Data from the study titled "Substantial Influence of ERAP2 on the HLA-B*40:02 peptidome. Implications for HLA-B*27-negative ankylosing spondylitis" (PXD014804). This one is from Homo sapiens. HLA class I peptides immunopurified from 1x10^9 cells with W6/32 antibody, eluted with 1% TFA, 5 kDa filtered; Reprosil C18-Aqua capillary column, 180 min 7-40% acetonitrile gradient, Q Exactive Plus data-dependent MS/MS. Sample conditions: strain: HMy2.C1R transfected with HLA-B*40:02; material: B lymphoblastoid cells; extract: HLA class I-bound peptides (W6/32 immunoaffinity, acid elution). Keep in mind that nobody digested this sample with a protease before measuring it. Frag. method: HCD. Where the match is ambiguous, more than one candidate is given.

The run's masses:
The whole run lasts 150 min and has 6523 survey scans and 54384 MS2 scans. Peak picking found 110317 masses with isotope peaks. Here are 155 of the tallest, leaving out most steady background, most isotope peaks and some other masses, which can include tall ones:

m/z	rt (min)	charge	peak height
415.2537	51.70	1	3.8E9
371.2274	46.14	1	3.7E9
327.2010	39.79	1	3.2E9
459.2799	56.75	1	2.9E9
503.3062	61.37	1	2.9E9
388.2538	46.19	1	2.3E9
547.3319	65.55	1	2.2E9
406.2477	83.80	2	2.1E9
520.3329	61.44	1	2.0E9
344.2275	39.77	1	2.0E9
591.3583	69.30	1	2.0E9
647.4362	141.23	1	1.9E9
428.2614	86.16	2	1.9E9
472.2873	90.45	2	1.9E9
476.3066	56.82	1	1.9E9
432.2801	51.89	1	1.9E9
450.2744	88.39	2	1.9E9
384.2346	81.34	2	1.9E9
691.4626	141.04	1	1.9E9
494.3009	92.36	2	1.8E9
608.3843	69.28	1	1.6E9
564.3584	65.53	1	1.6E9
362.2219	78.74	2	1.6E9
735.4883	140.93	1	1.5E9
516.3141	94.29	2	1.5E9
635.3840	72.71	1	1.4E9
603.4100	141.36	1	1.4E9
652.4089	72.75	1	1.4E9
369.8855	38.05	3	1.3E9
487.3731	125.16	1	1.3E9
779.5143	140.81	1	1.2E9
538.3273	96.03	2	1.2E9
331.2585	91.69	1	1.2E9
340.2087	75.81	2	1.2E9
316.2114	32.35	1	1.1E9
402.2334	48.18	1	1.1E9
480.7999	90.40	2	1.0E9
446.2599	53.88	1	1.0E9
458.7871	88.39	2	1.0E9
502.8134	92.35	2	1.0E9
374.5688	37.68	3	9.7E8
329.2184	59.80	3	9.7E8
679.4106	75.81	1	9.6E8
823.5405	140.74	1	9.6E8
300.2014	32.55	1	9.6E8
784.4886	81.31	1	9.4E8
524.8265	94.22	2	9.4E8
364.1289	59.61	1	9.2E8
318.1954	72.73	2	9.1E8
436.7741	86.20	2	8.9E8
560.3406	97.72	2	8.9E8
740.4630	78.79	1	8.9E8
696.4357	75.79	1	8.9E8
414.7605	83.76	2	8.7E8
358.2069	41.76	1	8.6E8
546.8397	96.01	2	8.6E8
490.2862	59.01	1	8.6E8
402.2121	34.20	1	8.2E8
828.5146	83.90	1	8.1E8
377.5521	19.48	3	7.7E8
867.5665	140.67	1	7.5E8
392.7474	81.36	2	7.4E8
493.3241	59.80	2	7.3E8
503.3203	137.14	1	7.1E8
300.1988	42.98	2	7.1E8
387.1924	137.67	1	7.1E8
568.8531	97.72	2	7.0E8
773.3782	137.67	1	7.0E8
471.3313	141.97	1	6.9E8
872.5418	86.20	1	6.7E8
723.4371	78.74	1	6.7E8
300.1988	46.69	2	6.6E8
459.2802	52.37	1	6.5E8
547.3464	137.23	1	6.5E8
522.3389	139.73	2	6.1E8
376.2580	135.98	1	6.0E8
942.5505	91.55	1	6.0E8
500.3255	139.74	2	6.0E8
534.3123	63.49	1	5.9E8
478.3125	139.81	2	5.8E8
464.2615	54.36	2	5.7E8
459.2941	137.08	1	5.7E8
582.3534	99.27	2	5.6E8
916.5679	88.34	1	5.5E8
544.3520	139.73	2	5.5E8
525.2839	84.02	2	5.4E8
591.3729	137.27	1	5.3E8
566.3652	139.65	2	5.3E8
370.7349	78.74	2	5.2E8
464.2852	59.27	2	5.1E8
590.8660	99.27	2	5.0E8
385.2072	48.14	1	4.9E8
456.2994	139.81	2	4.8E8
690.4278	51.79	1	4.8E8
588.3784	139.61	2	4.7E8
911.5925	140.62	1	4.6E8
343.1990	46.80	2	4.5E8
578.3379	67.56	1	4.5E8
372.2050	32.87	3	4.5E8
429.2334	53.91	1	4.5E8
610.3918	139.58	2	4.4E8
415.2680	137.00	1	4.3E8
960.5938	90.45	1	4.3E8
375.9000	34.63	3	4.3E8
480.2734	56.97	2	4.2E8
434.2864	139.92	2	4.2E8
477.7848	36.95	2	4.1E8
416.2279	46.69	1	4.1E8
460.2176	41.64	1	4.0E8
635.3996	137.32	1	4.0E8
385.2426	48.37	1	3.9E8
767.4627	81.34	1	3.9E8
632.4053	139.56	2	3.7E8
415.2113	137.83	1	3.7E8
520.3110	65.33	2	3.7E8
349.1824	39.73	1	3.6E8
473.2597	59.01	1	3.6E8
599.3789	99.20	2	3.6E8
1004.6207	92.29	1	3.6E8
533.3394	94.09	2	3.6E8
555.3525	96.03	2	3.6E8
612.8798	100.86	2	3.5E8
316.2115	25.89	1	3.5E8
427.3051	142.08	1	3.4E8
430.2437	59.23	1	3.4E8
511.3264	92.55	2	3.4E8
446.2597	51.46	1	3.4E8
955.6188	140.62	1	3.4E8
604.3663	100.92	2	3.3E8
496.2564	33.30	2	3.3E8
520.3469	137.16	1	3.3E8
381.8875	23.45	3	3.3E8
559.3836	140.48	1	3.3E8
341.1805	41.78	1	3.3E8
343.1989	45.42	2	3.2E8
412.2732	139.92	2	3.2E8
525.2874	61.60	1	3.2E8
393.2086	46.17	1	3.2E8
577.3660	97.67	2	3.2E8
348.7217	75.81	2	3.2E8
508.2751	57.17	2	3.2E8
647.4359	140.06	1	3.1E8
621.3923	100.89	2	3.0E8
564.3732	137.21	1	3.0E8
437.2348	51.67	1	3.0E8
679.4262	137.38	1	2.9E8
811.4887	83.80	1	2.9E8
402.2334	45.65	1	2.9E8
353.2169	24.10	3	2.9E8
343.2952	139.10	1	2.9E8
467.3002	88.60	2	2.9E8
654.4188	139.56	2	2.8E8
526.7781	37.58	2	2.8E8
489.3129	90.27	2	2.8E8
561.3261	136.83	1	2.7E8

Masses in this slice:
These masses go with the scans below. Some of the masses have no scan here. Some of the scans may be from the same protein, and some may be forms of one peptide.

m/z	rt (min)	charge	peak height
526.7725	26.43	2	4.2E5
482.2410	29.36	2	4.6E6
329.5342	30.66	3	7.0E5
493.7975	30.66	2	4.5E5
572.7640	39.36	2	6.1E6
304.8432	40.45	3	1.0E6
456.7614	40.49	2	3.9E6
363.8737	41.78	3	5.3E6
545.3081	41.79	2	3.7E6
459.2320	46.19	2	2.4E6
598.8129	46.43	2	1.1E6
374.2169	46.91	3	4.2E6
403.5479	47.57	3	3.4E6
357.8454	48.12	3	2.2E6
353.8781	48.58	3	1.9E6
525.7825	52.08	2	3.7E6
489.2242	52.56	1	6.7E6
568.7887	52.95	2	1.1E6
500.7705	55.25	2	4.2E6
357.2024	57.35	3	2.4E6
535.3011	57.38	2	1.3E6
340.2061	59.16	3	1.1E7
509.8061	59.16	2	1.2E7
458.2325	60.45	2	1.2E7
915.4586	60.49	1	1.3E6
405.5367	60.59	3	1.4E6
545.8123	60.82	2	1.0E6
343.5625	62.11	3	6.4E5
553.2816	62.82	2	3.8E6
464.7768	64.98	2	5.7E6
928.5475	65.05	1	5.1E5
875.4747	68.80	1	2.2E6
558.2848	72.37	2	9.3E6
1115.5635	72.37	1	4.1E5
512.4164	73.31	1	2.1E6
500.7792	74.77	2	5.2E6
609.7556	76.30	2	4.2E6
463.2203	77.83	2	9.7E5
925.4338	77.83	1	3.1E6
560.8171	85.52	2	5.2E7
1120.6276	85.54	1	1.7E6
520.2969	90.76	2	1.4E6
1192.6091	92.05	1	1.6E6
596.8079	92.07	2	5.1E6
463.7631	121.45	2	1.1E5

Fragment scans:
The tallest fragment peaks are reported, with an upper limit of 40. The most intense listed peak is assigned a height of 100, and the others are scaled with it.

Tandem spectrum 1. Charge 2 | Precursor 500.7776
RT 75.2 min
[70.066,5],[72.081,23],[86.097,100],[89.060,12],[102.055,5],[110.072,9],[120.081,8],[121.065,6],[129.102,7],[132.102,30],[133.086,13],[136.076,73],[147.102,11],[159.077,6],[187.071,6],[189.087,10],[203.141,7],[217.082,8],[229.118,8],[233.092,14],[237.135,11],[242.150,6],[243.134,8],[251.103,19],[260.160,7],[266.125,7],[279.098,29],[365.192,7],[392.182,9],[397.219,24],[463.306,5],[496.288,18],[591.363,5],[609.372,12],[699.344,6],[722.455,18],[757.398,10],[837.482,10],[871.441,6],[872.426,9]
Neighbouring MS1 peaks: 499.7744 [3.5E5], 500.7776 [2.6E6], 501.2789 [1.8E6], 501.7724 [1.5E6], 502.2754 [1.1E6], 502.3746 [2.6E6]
Suggested sequence: YDLIVHQL, near certain, 99%
Fragment ions: 86.097 = L/I immonium; 136.076 = Y immonium; 132.102 = y(1); 279.098 = b(2); 397.219 = y(3); 72.081 = V immonium; 251.103 = a(2); 722.455 = y(6); 496.288 = y(4); 609.372 = y(5); 237.135 = internal VH; 837.482 = y(7); 110.072 = H immonium; 392.182 = b(3); 243.134 = y(2)-NH3; 229.118 = internal DL; 260.160 = y(2); 266.125 = internal HQ; 365.192 = internal VHQ; 242.150 = y(2)-H2O; 463.306 = internal LIVH

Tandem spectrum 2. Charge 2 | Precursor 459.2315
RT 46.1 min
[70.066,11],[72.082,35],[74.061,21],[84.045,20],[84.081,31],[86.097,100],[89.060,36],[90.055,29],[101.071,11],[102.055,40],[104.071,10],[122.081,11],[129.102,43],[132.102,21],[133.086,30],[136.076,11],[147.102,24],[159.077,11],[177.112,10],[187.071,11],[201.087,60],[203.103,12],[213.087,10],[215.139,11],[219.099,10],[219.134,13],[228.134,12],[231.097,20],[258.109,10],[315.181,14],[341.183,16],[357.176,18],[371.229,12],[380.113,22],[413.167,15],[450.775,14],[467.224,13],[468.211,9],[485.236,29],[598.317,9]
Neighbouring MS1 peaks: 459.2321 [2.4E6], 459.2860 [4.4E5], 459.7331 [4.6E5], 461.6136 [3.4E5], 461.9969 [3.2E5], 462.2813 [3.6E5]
Suggested sequence: QEVQITEA, near certain, 99%
Fragment ions: 86.097 = L/I immonium; 201.087 = y(2)-H2O; 102.055 = E immonium; 72.082 = V immonium; 485.236 = b(4); 90.055 = y(1); 74.061 = T immonium; 84.045 = E-H2O immonium; 357.176 = b(3); 467.224 = b(4)-H2O; 101.071 = a(1); 258.109 = b(2); 219.099 = y(2); 468.211 = b(4)-NH3; 598.317 = b(5)

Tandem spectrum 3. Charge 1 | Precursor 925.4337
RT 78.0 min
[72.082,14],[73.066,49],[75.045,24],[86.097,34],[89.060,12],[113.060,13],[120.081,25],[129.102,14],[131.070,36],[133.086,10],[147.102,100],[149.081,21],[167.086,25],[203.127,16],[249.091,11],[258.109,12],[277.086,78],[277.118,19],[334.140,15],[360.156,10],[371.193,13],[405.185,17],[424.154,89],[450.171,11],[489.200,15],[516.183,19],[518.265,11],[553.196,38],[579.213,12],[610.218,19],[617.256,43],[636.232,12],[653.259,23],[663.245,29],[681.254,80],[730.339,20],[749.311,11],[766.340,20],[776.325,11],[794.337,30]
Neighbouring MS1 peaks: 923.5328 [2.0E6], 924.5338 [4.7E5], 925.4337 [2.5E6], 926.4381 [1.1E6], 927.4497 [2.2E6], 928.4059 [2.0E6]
Suggested sequence: M[Oxidation]EFEGAII, near certain, 99%
Fragment ions: 424.154 = b(3); 681.254 = b(6); 277.086 = b(2); 617.256 = b(6)-CH4SO; 553.196 = b(4); 86.097 = L/I immonium; 794.337 = b(7); 663.245 = b(6)-H2O; 120.081 = F immonium; 653.259 = a(6); 730.339 = b(7)-CH4SO; 766.340 = a(7); 610.218 = b(5); 277.118 = internal EF; 334.140 = internal FEG; 489.200 = b(4)-CH4SO; 371.193 = internal EGAI; 258.109 = internal EGA; 776.325 = b(7)-H2O; 249.091 = a(2); 360.156 = b(3)-CH4SO

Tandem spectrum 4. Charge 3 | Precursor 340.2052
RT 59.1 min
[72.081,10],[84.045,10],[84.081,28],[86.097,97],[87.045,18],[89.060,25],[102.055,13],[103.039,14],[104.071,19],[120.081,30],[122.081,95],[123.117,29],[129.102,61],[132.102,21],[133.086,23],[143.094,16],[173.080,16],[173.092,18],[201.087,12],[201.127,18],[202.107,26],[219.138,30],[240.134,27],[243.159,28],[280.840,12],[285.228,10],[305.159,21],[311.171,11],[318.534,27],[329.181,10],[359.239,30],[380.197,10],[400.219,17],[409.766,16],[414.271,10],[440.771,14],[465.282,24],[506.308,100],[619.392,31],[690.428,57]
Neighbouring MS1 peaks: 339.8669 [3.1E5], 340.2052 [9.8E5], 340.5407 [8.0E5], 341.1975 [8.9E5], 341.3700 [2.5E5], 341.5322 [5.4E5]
Suggested sequence: AEKALFRAL, near certain, 99%
Fragment ions: 506.308 = y(4); 86.097 = L/I immonium; 690.428 = y(6); 619.392 = y(5); 359.239 = y(3); 120.081 = F immonium; 84.081 = K-NH3 immonium; 465.282 = y(8)-H2O++; 132.102 = y(1); 173.092 = a(2); 400.219 = b(4); 409.766 = y(7)++; 102.055 = E immonium; 201.087 = b(2); 311.171 = b(3)-H2O; 329.181 = b(3); 84.045 = E-H2O immonium

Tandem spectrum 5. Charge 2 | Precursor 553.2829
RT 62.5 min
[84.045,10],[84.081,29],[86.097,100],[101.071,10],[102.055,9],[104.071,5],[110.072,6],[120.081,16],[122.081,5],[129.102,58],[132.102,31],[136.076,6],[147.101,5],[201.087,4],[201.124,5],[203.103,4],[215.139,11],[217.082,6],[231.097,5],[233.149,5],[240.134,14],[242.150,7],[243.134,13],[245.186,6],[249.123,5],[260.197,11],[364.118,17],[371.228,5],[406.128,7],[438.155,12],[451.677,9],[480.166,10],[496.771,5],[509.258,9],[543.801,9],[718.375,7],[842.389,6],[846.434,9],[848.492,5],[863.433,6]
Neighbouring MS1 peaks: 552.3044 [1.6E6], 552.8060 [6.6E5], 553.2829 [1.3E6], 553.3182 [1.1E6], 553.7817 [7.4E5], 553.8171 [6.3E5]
Suggested sequence: IEKNWSTDL, toss-up, 55%; alternatively EIKQEMNTL, long shot, 15%
More than one peptide fits the precursor and some of the fragments.
Fragment ions, assuming the first: 86.097 = L/I immonium; 132.102 = y(1); 84.081 = K-NH3 immonium; 243.134 = b(2); 215.139 = a(2); 84.045 = E-H2O immonium; 102.055 = E immonium; 863.433 = y(7); 842.389 = b(7)-NH3; 371.228 = b(3)

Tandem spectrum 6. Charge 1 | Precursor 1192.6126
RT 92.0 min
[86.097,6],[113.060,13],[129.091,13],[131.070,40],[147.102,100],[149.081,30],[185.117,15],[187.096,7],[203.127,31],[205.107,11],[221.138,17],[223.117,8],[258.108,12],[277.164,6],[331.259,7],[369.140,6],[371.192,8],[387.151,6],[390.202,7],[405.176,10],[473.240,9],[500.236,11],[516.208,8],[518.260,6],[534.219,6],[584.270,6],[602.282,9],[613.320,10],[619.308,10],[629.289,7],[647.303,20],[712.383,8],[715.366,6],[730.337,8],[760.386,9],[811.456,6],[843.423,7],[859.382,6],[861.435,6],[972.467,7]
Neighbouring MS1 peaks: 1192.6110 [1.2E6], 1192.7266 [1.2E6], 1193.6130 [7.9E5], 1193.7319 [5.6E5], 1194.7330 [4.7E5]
Suggested sequence: IEQEFLTEAL, near certain, 99%
Fragment ions: 647.303 = b(5); 500.236 = b(4); 619.308 = a(5); 760.386 = b(6); 371.192 = b(3); 629.289 = b(5)-H2O; 843.423 = b(7)-H2O; 972.467 = b(8)-H2O; 861.435 = b(7); 86.097 = L/I immonium

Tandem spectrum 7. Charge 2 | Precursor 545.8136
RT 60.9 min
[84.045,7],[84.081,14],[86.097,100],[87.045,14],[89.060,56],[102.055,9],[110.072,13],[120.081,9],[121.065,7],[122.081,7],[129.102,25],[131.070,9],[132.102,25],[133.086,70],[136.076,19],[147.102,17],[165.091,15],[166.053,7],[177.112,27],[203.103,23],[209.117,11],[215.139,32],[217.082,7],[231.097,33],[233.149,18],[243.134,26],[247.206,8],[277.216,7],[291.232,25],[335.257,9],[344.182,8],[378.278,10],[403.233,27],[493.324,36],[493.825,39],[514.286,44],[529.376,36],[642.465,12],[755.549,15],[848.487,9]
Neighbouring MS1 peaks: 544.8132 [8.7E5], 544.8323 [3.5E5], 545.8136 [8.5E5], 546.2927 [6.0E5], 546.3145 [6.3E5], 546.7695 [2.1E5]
Suggested sequence: IEYQSKPLL, long shot, 35%; alternatively LEAMKTLATL, long shot, 5%
More than one peptide fits the precursor and some of the fragments.
Fragment ions, assuming the first: 86.097 = L/I immonium; 215.139 = a(2); 243.134 = b(2); 132.102 = y(1); 136.076 = Y immonium; 84.081 = K-NH3 immonium; 102.055 = E immonium; 848.487 = y(7); 84.045 = E-H2O immonium

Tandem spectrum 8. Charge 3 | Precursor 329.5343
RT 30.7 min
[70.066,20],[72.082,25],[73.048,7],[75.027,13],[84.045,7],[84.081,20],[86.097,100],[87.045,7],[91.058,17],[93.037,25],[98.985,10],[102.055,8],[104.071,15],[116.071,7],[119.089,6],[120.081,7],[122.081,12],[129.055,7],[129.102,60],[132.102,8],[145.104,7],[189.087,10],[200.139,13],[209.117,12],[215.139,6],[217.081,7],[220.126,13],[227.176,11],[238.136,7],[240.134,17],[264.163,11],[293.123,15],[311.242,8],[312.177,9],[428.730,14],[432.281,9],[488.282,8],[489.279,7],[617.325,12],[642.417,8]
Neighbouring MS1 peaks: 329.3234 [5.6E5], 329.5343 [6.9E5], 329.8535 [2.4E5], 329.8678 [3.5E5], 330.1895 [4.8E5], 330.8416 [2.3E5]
Suggested sequence: SEKPIAKTL, near certain, 99%
Fragment ions: 86.097 = L/I immonium; 70.066 = P immonium; 84.081 = K-NH3 immonium; 189.087 = a(2); 432.281 = y(4); 132.102 = y(1); 102.055 = E immonium; 642.417 = y(6); 84.045 = E-H2O immonium; 217.081 = b(2); 215.139 = y(2)-H2O

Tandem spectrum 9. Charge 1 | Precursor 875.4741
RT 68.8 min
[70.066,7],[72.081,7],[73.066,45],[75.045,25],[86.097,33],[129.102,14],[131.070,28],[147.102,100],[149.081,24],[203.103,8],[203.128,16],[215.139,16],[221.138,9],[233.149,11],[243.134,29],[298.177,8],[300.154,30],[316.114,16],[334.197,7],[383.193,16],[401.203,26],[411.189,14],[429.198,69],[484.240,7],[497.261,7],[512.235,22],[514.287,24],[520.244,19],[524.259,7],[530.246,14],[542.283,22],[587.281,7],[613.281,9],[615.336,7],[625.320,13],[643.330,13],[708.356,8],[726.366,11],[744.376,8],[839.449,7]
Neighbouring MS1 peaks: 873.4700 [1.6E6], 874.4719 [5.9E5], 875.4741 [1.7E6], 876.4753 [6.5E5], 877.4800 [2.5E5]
Suggested sequence: LEGEITTL, near certain, 98%
Fragment ions: 429.198 = b(4); 86.097 = L/I immonium; 300.154 = b(3); 243.134 = b(2); 401.203 = a(4); 514.287 = a(5); 542.283 = b(5); 215.139 = a(2); 316.114 = internal EGE; 411.189 = b(4)-H2O; 625.320 = b(6)-H2O; 643.330 = b(6); 726.366 = b(7)-H2O; 233.149 = y(2); 744.376 = b(7); 615.336 = y(6)-H2O; 334.197 = y(3)

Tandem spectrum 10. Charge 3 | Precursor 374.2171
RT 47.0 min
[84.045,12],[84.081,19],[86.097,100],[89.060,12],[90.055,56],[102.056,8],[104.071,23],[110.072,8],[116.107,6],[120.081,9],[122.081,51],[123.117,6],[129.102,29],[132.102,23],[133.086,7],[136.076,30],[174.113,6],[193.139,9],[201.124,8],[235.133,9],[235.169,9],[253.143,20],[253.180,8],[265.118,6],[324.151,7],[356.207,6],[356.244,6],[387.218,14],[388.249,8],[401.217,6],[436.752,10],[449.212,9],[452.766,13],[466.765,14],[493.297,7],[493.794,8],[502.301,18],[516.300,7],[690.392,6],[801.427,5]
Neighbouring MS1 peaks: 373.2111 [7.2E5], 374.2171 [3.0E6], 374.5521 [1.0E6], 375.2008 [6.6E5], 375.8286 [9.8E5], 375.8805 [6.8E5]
Suggested sequence: YERKLIEVA, near certain, 99%
Fragment ions: 86.097 = L/I immonium; 90.055 = y(1); 136.076 = Y immonium; 84.081 = K-NH3 immonium; 466.765 = b(7)++; 84.045 = E-H2O immonium; 449.212 = b(3); 102.056 = E immonium; 516.300 = b(8)++; 265.118 = a(2); 690.392 = b(5)

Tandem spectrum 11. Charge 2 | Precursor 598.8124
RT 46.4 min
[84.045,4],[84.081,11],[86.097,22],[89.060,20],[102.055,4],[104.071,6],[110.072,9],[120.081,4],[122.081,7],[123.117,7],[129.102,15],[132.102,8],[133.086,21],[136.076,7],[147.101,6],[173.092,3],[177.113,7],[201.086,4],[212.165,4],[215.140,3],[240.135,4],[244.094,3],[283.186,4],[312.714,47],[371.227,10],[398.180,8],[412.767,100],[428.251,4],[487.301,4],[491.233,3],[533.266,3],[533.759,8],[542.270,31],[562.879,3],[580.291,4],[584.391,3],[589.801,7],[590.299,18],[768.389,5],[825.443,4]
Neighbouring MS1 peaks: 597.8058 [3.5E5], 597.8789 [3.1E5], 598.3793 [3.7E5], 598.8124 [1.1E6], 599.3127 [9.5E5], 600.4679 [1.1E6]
Suggested sequence: REAFYRQNL, toss-up, 60%
Fragment ions: 86.097 = L/I immonium; 590.299 = parent-NH3++; 132.102 = y(1); 589.801 = parent-H2O++; 136.076 = Y immonium; 120.081 = F immonium; 102.055 = E immonium; 84.045 = E-H2O immonium; 533.266 = b(8)++

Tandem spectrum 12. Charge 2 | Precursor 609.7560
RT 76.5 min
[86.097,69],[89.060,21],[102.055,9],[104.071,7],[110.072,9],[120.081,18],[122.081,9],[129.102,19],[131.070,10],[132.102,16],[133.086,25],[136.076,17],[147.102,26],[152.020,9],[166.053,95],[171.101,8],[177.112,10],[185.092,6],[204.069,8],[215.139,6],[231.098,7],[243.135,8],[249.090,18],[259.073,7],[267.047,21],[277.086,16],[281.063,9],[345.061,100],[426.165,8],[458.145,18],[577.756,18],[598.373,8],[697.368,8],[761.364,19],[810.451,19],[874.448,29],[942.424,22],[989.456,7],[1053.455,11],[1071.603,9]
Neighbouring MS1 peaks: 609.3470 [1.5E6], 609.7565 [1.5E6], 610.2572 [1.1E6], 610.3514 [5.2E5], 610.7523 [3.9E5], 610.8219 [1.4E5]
Suggested sequence: not identified

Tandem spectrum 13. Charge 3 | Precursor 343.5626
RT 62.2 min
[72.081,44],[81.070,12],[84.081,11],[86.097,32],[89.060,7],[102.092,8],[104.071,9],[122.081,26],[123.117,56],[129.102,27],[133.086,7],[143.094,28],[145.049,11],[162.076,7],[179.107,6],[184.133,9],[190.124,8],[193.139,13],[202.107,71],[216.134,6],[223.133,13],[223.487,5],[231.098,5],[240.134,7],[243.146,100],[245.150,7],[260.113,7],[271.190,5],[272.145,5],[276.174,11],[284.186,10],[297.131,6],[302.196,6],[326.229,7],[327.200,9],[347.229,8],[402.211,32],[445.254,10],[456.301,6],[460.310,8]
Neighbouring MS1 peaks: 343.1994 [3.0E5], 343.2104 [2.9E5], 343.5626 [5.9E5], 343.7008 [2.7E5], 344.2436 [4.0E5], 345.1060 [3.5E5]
Suggested sequence: VEKLVLSKL, toss-up, 55%; alternatively KDLISKLLV, long shot, 35%
More than one peptide fits the precursor and some of the fragments.
Fragment ions, assuming the first: 72.081 = V immonium; 86.097 = L/I immonium; 84.081 = K-NH3 immonium; 347.229 = y(3); 460.310 = y(4); 456.301 = y(8)-H2O++; 271.190 = y(5)-H2O++

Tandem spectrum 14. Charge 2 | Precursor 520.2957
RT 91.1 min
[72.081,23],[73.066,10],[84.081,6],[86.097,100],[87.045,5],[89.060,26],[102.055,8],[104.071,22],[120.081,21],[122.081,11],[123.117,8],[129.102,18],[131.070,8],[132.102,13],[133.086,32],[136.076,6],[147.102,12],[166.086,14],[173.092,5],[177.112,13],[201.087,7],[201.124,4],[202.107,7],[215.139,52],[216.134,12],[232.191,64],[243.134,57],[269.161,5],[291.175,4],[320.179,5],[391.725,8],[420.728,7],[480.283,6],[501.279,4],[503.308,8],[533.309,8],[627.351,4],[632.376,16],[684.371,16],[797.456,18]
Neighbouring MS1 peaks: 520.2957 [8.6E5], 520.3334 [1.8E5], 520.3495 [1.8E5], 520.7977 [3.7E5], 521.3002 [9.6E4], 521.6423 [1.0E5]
Suggested sequence: LELGFSKVF, near certain, 99%
Fragment ions: 86.097 = L/I immonium; 243.134 = b(2); 215.139 = a(2); 72.081 = V immonium; 120.081 = F immonium; 797.456 = y(7); 684.371 = y(6); 166.086 = y(1); 216.134 = internal SK; 102.055 = E immonium; 480.283 = y(4); 84.081 = K-NH3 immonium; 627.351 = y(5)

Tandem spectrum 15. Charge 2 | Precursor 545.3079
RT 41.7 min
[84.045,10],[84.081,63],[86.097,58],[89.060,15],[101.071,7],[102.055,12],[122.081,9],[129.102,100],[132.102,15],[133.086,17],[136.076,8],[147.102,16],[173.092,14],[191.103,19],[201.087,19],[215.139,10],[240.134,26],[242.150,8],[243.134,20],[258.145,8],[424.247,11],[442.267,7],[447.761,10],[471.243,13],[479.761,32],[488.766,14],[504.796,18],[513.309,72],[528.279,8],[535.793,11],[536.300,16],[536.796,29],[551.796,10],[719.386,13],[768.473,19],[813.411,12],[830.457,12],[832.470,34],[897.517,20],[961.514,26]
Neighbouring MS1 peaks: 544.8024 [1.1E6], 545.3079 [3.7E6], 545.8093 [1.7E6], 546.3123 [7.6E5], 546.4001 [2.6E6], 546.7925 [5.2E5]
Suggested sequence: KELGRM[Oxidation]VQL, near certain, 99%
Fragment ions: 513.309 = parent-CH4SO++; 84.081 = K-NH3 immonium; 86.097 = L/I immonium; 832.470 = y(7); 479.761 = b(8)++; 536.796 = parent-NH3++; 240.134 = b(2)-H2O; 961.514 = y(8); 897.517 = y(8)-CH4SO; 243.134 = y(2)-NH3; 768.473 = y(7)-CH4SO; 536.300 = parent-H2O++; 132.102 = y(1); 471.243 = b(8)-NH3++; 719.386 = y(6); 102.055 = E immonium; 830.457 = b(7); 84.045 = E-H2O immonium; 242.150 = y(2)-H2O; 258.145 = b(2); 101.071 = Q immonium; 442.267 = y(4)-CH4SO

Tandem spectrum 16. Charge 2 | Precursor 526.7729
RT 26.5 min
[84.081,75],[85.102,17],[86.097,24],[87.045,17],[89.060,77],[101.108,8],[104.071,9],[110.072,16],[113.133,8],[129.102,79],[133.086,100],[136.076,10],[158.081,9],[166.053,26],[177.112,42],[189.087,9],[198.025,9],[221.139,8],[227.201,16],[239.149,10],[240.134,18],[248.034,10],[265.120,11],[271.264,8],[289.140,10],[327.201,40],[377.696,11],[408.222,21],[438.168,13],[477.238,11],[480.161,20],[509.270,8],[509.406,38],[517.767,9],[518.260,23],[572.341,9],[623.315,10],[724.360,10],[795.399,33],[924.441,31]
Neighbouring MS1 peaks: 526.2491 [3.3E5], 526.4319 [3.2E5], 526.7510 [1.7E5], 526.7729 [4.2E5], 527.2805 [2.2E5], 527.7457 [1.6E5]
Suggested sequence: KEATYGERV, near certain, 99%
Fragment ions: 84.081 = K-NH3 immonium; 795.399 = y(7); 924.441 = y(8); 518.260 = parent-NH3++; 240.134 = b(2)-H2O; 136.076 = Y immonium; 623.315 = y(5); 724.360 = y(6); 517.767 = parent-H2O++; 101.108 = a(1)

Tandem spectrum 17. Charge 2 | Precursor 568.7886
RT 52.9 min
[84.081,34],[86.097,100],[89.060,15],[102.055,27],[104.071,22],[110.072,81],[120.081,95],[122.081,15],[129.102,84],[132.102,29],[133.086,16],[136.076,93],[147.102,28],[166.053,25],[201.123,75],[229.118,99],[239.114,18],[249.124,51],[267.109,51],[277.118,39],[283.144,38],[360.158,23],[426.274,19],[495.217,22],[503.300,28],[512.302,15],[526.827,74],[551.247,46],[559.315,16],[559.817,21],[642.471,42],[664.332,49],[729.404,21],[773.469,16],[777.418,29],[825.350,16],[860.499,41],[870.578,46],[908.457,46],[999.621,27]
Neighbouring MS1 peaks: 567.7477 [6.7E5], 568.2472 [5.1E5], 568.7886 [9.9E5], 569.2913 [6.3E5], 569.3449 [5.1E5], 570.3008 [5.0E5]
Suggested sequence: VEMLIKEQM[Oxidation], near certain, 99%
Fragment ions: 86.097 = L/I immonium; 229.118 = b(2); 201.123 = a(2); 664.332 = y(5); 551.247 = y(4); 908.457 = y(7); 84.081 = K-NH3 immonium; 777.418 = y(6); 102.055 = E immonium; 166.053 = y(1); 360.158 = b(3)

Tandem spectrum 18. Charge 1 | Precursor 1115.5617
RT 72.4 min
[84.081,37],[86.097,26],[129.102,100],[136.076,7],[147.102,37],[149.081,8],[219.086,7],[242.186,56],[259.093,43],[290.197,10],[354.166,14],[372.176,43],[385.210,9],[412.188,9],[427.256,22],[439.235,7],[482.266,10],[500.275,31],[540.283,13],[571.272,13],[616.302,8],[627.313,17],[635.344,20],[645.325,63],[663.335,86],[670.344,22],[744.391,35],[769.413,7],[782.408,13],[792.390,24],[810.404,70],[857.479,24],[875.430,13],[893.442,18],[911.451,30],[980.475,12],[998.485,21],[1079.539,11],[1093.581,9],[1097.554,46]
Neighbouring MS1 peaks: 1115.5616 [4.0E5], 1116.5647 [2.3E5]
Suggested sequence: EELKYFTSV, near certain, 99%
Fragment ions: 663.335 = b(5); 810.404 = b(6); 645.325 = b(5)-H2O; 242.186 = internal LK; 1097.554 = parent-H2O; 259.093 = b(2); 372.176 = b(3); 84.081 = K-NH3 immonium; 744.391 = y(6); 500.275 = b(4); 911.451 = b(7); 86.097 = L/I immonium; 857.479 = y(7); 792.390 = b(6)-H2O; 998.485 = b(8); 635.344 = a(5); 893.442 = b(7)-H2O; 540.283 = internal KYFT; 782.408 = a(6); 980.475 = b(8)-H2O; 482.266 = b(4)-H2O; 412.188 = internal YFT; 616.302 = y(5); 136.076 = Y immonium; 439.235 = internal KYF

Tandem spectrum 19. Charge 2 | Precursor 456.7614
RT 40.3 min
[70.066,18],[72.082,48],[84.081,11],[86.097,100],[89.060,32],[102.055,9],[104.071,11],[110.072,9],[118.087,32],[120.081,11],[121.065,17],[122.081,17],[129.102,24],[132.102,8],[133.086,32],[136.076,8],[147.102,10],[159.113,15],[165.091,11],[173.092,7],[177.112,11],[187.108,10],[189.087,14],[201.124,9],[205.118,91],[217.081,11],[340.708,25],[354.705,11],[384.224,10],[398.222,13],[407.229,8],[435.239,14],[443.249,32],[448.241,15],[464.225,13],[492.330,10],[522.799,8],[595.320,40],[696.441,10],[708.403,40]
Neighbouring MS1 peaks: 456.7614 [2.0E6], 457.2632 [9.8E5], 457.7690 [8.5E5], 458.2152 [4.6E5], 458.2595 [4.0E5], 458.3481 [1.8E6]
Suggested sequence: SEKHLISV, near certain, 98%
Fragment ions: 86.097 = L/I immonium; 205.118 = y(2); 72.082 = V immonium; 595.320 = b(5); 708.403 = b(6); 118.087 = y(1); 189.087 = a(2); 398.222 = b(7)++; 464.225 = b(4)-H2O; 84.081 = K-NH3 immonium; 217.081 = b(2); 354.705 = b(6)++; 492.330 = internal KHLI; 187.108 = y(2)-H2O; 696.441 = y(6); 102.055 = E immonium; 110.072 = H immonium; 201.124 = internal IS

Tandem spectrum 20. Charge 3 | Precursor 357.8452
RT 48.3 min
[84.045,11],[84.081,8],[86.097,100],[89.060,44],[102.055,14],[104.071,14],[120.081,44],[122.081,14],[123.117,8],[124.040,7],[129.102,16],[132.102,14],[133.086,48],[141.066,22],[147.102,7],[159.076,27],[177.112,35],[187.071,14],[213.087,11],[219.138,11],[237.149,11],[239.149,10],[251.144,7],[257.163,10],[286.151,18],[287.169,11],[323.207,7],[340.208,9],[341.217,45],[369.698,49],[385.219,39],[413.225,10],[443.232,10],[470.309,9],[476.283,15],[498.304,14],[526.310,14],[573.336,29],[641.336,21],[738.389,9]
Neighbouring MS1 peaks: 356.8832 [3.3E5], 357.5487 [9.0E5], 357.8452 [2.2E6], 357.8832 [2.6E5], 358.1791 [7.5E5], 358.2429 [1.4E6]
Suggested sequence: GEFPDLHRT, near certain, 99%
Fragment ions: 86.097 = L/I immonium; 369.698 = y(6)++; 120.081 = F immonium; 159.076 = a(2); 641.336 = y(5); 187.071 = b(2); 102.055 = y(1)-H2O; 526.310 = y(4); 84.045 = E-H2O immonium; 443.232 = y(7)++; 413.225 = y(3); 738.389 = y(6)

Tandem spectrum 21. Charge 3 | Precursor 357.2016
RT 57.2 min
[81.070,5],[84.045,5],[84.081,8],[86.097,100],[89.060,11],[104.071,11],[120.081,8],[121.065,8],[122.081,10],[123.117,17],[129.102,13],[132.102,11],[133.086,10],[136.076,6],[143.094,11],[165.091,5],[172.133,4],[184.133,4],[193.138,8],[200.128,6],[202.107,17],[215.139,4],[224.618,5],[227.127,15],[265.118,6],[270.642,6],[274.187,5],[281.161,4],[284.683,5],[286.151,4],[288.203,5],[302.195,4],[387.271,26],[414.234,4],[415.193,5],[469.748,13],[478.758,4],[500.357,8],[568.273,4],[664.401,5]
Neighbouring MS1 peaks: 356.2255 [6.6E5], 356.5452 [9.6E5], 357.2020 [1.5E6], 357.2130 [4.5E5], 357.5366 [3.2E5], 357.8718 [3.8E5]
Suggested sequence: IEYFKEKL, very likely, 95%
Fragment ions: 86.097 = L/I immonium; 469.748 = b(7)++; 132.102 = y(1); 84.081 = K-NH3 immonium; 120.081 = F immonium; 136.076 = Y immonium; 664.401 = y(5); 84.045 = E-H2O immonium; 414.234 = y(6)++; 215.139 = a(2); 478.758 = y(7)++; 568.273 = internal EYFK

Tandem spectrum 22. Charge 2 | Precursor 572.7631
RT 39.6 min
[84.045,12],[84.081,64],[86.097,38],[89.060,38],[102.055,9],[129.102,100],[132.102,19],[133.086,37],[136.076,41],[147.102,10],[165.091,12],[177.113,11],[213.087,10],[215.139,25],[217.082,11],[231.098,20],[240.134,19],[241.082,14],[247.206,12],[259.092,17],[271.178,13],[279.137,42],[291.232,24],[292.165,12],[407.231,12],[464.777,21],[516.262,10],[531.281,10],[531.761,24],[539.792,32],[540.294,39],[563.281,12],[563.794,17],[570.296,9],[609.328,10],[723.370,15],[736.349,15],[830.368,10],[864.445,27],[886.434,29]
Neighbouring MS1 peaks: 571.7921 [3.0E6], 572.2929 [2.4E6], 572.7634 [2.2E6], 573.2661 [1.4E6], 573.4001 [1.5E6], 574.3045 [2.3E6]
Suggested sequence: EEYNKTTM[Oxidation]L, near certain, 99%
Fragment ions: 84.081 = K-NH3 immonium; 279.137 = y(2); 136.076 = Y immonium; 86.097 = L/I immonium; 886.434 = y(7); 215.139 = y(2)-CH4SO; 231.098 = a(2); 132.102 = y(1); 259.092 = b(2); 723.370 = y(6); 241.082 = b(2)-H2O; 84.045 = E-H2O immonium; 609.328 = y(5); 102.055 = a(1)
Probably mixed in: KESEVYKM[Oxidation]L, 2+, precursor 571.79. Ions: 407.231 = y(3); 570.296 = y(4); 736.349 = b(6); 864.445 = b(7)

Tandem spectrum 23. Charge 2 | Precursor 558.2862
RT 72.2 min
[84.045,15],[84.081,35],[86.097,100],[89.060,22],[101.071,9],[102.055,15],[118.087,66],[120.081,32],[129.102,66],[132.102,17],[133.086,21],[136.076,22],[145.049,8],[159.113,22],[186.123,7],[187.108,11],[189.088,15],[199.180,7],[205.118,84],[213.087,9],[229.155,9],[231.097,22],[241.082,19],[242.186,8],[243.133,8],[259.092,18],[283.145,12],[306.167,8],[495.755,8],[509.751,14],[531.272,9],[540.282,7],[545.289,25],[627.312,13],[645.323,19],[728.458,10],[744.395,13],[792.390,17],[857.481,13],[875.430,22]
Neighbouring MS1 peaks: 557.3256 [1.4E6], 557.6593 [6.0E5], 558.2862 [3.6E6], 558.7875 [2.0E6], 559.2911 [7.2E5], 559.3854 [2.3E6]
Same neutral mass as scan 18, at another charge and at about the same time. Recurring here: scan 18's b(2), y(6) and y(7).
Suggested sequence: EELKYFTSV, near certain, 99%
Fragment ions: 86.097 = L/I immonium; 205.118 = y(2); 118.087 = y(1); 84.081 = K-NH3 immonium; 120.081 = F immonium; 231.097 = a(2); 136.076 = Y immonium; 241.082 = b(2)-H2O; 645.323 = b(5)-H2O; 259.092 = b(2); 792.390 = b(6)-H2O; 189.088 = internal TS; 102.055 = a(1); 84.045 = E-H2O immonium; 857.481 = y(7); 744.395 = y(6); 187.108 = y(2)-H2O; 242.186 = internal LK; 306.167 = y(3); 243.133 = internal EL; 540.282 = internal KYFT

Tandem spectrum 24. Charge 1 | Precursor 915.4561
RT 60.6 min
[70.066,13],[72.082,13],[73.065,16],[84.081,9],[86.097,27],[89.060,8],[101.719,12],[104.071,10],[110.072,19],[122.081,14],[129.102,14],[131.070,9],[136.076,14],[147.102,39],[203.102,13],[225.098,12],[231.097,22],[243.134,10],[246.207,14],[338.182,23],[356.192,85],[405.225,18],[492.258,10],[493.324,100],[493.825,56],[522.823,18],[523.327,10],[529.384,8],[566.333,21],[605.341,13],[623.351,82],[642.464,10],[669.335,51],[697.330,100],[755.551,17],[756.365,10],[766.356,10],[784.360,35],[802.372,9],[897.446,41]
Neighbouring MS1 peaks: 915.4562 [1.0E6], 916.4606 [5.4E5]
Suggested sequence: YEGPLHSL, near certain, 99%
Fragment ions: 697.330 = b(6); 356.192 = y(3); 623.351 = y(6); 669.335 = a(6); 897.446 = parent-H2O; 784.360 = b(7); 86.097 = L/I immonium; 338.182 = y(3)-H2O; 566.333 = y(5); 110.072 = H immonium; 405.225 = internal GPLH; 136.076 = Y immonium; 605.341 = y(6)-H2O; 70.066 = P immonium; 225.098 = internal HS; 756.365 = a(7); 766.356 = b(7)-H2O

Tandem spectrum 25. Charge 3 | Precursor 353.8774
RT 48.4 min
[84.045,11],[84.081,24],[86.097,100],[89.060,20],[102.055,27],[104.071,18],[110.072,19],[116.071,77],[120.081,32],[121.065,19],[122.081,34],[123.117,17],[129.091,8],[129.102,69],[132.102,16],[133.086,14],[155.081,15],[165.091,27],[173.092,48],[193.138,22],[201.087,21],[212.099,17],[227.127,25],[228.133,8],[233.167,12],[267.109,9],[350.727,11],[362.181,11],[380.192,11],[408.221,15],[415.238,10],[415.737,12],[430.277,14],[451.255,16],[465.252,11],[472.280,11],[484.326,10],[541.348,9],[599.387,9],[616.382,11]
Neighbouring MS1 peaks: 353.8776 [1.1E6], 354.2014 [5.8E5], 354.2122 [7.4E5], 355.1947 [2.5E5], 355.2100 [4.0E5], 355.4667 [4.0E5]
Suggested sequence: AEFLKQVKP, very likely, 90%
Fragment ions: 86.097 = L/I immonium; 116.071 = y(1); 173.092 = a(2); 120.081 = F immonium; 102.055 = E immonium; 84.081 = K-NH3 immonium; 201.087 = b(2); 430.277 = y(7)++; 84.045 = E-H2O immonium; 484.326 = internal KQVK; 599.387 = y(5)

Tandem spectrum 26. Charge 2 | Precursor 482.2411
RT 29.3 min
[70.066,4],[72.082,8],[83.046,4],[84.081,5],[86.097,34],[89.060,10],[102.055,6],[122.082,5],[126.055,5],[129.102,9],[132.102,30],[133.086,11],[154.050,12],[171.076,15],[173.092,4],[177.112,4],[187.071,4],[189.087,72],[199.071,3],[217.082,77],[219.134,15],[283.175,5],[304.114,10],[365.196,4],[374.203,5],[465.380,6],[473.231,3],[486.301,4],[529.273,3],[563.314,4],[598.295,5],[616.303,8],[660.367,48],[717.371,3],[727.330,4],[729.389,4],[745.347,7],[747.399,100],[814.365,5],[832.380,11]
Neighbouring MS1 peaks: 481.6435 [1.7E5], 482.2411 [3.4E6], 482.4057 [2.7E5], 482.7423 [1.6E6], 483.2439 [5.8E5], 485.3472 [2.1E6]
Suggested sequence: SESPRSTSL, near certain, 99%
Fragment ions: 747.399 = y(7); 217.082 = b(2); 189.087 = a(2); 660.367 = y(6); 86.097 = L/I immonium; 132.102 = y(1); 219.134 = y(2); 832.380 = b(8); 304.114 = b(3); 745.347 = b(7); 102.055 = E immonium; 374.203 = y(7)++; 814.365 = b(8)-H2O; 365.196 = y(7)-H2O++; 70.066 = P immonium; 727.330 = b(7)-H2O; 729.389 = y(7)-H2O; 563.314 = y(5); 473.231 = parent-H2O++; 529.273 = internal PRSTS; 199.071 = b(2)-H2O

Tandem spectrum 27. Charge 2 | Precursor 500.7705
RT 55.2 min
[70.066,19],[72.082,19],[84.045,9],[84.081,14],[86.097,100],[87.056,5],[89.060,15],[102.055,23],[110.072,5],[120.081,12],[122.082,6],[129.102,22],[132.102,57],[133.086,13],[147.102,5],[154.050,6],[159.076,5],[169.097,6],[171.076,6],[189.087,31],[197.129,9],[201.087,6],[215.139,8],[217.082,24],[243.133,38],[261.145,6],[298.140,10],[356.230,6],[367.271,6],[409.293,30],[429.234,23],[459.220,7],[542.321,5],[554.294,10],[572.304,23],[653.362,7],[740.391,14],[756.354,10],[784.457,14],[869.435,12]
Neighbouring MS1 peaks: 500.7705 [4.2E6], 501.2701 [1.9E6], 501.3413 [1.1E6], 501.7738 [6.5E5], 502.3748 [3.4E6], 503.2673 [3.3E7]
Suggested sequence: SENKLPAEL, near certain, 99%
Fragment ions: 86.097 = L/I immonium; 132.102 = y(1); 243.133 = y(2)-H2O; 189.087 = a(2); 217.082 = b(2); 429.234 = y(4); 572.304 = b(5); 102.055 = E immonium; 70.066 = P immonium; 740.391 = b(7); 784.457 = y(7); 84.081 = K-NH3 immonium; 869.435 = b(8); 298.140 = internal PAE; 554.294 = b(5)-H2O; 84.045 = E-H2O immonium; 459.220 = b(4); 201.087 = internal AE; 169.097 = internal PA; 356.230 = internal NKL; 261.145 = y(2); 87.056 = N immonium; 542.321 = y(5)

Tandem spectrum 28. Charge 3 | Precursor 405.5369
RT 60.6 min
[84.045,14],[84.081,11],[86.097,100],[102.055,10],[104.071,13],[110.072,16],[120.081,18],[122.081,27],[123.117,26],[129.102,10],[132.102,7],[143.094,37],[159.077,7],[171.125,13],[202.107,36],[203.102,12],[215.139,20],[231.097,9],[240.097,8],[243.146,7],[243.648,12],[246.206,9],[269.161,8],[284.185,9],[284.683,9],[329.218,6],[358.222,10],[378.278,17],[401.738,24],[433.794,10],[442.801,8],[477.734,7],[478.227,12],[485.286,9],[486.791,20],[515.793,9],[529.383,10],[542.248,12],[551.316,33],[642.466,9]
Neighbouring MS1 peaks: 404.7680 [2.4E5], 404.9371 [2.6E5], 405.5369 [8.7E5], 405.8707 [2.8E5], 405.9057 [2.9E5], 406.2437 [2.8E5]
Suggested sequence: LEQQFHYHL, long shot, 35%
Fragment ions: 86.097 = L/I immonium; 215.139 = a(2); 120.081 = F immonium; 110.072 = H immonium; 84.045 = E-H2O immonium; 478.227 = y(7)-NH3++; 542.248 = b(8)++; 102.055 = E immonium; 269.161 = y(2); 132.102 = y(1)

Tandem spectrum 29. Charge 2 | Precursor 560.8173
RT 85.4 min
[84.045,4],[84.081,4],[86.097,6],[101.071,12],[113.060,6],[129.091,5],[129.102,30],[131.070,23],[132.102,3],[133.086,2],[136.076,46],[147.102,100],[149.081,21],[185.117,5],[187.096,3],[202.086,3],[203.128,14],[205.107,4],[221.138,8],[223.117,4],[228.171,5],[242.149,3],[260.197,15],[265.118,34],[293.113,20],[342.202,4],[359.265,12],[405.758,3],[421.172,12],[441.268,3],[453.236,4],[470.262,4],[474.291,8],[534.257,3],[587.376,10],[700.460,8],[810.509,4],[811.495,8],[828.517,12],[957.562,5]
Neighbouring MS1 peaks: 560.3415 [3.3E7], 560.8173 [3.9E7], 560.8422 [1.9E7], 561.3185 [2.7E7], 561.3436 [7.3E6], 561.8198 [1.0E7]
Suggested sequence: YEQLLDVKL, very likely, 95%; alternatively YEQLLDVKI, long shot, 5%
I/L variants: identical fragment masses.
Fragment ions, assuming the first: 136.076 = Y immonium; 265.118 = a(2); 293.113 = b(2); 260.197 = y(2); 359.265 = y(3); 101.071 = Q immonium; 828.517 = y(7); 421.172 = b(3); 587.376 = y(5); 811.495 = y(7)-NH3; 700.460 = y(6); 474.291 = y(4); 86.097 = L/I immonium; 228.171 = internal VK; 957.562 = y(8); 84.045 = E-H2O immonium; 810.509 = y(7)-H2O; 84.081 = K-NH3 immonium; 342.202 = internal LLD; 470.262 = internal QLLD; 405.758 = y(7)-H2O++; 132.102 = y(1); 534.257 = b(4); 441.268 = internal LLDV; 242.149 = internal QL

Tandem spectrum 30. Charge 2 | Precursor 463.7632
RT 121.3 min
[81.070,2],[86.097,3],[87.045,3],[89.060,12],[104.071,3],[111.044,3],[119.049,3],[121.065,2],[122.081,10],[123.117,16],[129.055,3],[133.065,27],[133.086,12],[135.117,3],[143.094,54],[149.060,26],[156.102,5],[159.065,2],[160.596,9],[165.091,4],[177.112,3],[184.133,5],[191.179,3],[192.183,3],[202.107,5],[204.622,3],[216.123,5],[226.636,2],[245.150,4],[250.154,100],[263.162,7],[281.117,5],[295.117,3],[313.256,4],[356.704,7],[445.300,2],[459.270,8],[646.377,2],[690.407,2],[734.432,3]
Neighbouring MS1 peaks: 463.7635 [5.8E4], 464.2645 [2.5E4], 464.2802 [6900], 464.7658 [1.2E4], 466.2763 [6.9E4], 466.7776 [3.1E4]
Suggested sequence: not identified

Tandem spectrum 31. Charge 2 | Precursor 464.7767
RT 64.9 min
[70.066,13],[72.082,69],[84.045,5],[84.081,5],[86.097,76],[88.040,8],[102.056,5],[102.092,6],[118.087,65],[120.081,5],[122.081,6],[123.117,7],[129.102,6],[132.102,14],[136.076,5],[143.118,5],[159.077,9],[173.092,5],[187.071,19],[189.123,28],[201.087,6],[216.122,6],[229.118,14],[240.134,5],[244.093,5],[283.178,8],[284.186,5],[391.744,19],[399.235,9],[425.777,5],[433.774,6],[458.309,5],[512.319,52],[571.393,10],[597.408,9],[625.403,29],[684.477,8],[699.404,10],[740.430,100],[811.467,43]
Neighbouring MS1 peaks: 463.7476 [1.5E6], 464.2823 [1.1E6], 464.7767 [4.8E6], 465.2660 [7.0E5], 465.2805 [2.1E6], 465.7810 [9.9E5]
Suggested sequence: LERLLDAV, near certain, 99%
Fragment ions: 740.430 = b(6); 86.097 = L/I immonium; 72.082 = V immonium; 118.087 = y(1); 512.319 = b(4); 811.467 = b(7); 625.403 = b(5); 189.123 = y(2); 187.071 = internal DA; 229.118 = internal LD; 159.077 = internal DA-CO; 399.235 = b(3); 597.408 = a(5); 88.040 = D immonium; 102.056 = E immonium; 84.045 = E-H2O immonium

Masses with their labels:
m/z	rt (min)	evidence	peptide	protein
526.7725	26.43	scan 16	KEATYGERV	RRM2
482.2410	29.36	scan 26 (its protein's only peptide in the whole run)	SESPRSTSL	RNF19B (rests on one peptide)
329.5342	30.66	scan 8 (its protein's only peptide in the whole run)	SEKPIAKTL	ZNF318 (rests on one peptide)
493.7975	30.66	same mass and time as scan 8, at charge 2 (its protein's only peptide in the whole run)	SEKPIAKTL	ZNF318 (rests on one peptide)
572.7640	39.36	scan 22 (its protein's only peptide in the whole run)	EEYNKTTM[Oxidation]L	DCTN3 (rests on one peptide)
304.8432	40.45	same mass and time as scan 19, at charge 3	SEKHLISV	SHKBP1
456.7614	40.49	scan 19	SEKHLISV	SHKBP1
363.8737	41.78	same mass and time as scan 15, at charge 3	KELGRM[Oxidation]VQL	TCF4
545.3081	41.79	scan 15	KELGRM[Oxidation]VQL	TCF4
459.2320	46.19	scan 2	QEVQITEA	RRM2
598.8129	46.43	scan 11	REAFYRQNL (uncertain)	SEC61A1 (or a close relative), if the peptide is right
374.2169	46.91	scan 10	YERKLIEVA	SNX29
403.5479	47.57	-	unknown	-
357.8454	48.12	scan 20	GEFPDLHRT	TRABD
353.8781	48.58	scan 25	AEFLKQVKP	CCT7
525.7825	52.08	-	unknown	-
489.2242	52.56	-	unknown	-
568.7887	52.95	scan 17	VEMLIKEQM[Oxidation]	MYO9B
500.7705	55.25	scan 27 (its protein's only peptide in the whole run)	SENKLPAEL	APEX1 (rests on one peptide)
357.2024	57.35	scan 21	IEYFKEKL	MCMBP
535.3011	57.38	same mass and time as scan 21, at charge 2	IEYFKEKL	MCMBP
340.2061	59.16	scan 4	AEKALFRAL	NOP58 (or a close relative)
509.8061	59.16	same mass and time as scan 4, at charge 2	AEKALFRAL	NOP58 (or a close relative)
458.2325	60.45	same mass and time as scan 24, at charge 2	YEGPLHSL	TCF4
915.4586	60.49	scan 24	YEGPLHSL	TCF4
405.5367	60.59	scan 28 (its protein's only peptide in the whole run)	LEQQFHYHL (only a guess)	MID1IP1, if the peptide is right (rests on one peptide)
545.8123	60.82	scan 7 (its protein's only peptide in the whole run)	IEYQSKPLL (only a guess)	FADS1, if the peptide is right (rests on one peptide)
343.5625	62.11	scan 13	VEKLVLSKL (uncertain)	PSMA3, if the peptide is right
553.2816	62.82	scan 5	IEKNWSTDL (uncertain)	TRABD, if the peptide is right
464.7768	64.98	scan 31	LERLLDAV	SNX29
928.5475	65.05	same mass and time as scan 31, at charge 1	LERLLDAV	SNX29
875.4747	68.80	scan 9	LEGEITTL	BST2
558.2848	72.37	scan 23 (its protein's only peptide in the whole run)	EELKYFTSV	BATF (rests on one peptide)
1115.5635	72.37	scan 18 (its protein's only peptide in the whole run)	EELKYFTSV	BATF (rests on one peptide)
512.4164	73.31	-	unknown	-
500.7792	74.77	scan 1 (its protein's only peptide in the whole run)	YDLIVHQL	VPS26A (rests on one peptide)
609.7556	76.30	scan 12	unknown	-
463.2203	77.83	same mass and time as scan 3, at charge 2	M[Oxidation]EFEGAII	SEC61A1
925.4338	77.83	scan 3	M[Oxidation]EFEGAII	SEC61A1
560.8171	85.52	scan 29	YEQLLDVKL	LMNB1 (or a close relative)
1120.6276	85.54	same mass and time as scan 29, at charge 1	YEQLLDVKL	LMNB1 (or a close relative)
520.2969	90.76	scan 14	LELGFSKVF	RRM2
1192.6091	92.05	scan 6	IEQEFLTEAL	RRM2 (or a close relative)
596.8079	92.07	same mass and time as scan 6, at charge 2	IEQEFLTEAL	RRM2 (or a close relative)
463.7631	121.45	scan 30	unknown	-

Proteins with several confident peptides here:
- Scans 2, 6, 14 and 16: 4 peptides of Ribonucleoside-diphosphate reductase subunit M2 (RRM2, P31350). These scans cover residues 151-158, 217-225, 299-308 and 333-341 of its 389 residues. 1 of the peptides could also come from a close relative.
- Scans 10 and 31: 2 peptides of Sorting nexin-29 (SNX29, Q8TEQ0). These scans cover residues 14-21 and 588-596 of its 813 residues.
- Scans 15 and 24: 2 peptides of Transcription factor 4 (TCF4, P15884). These scans cover residues 375-382 and 585-593 of its 667 residues.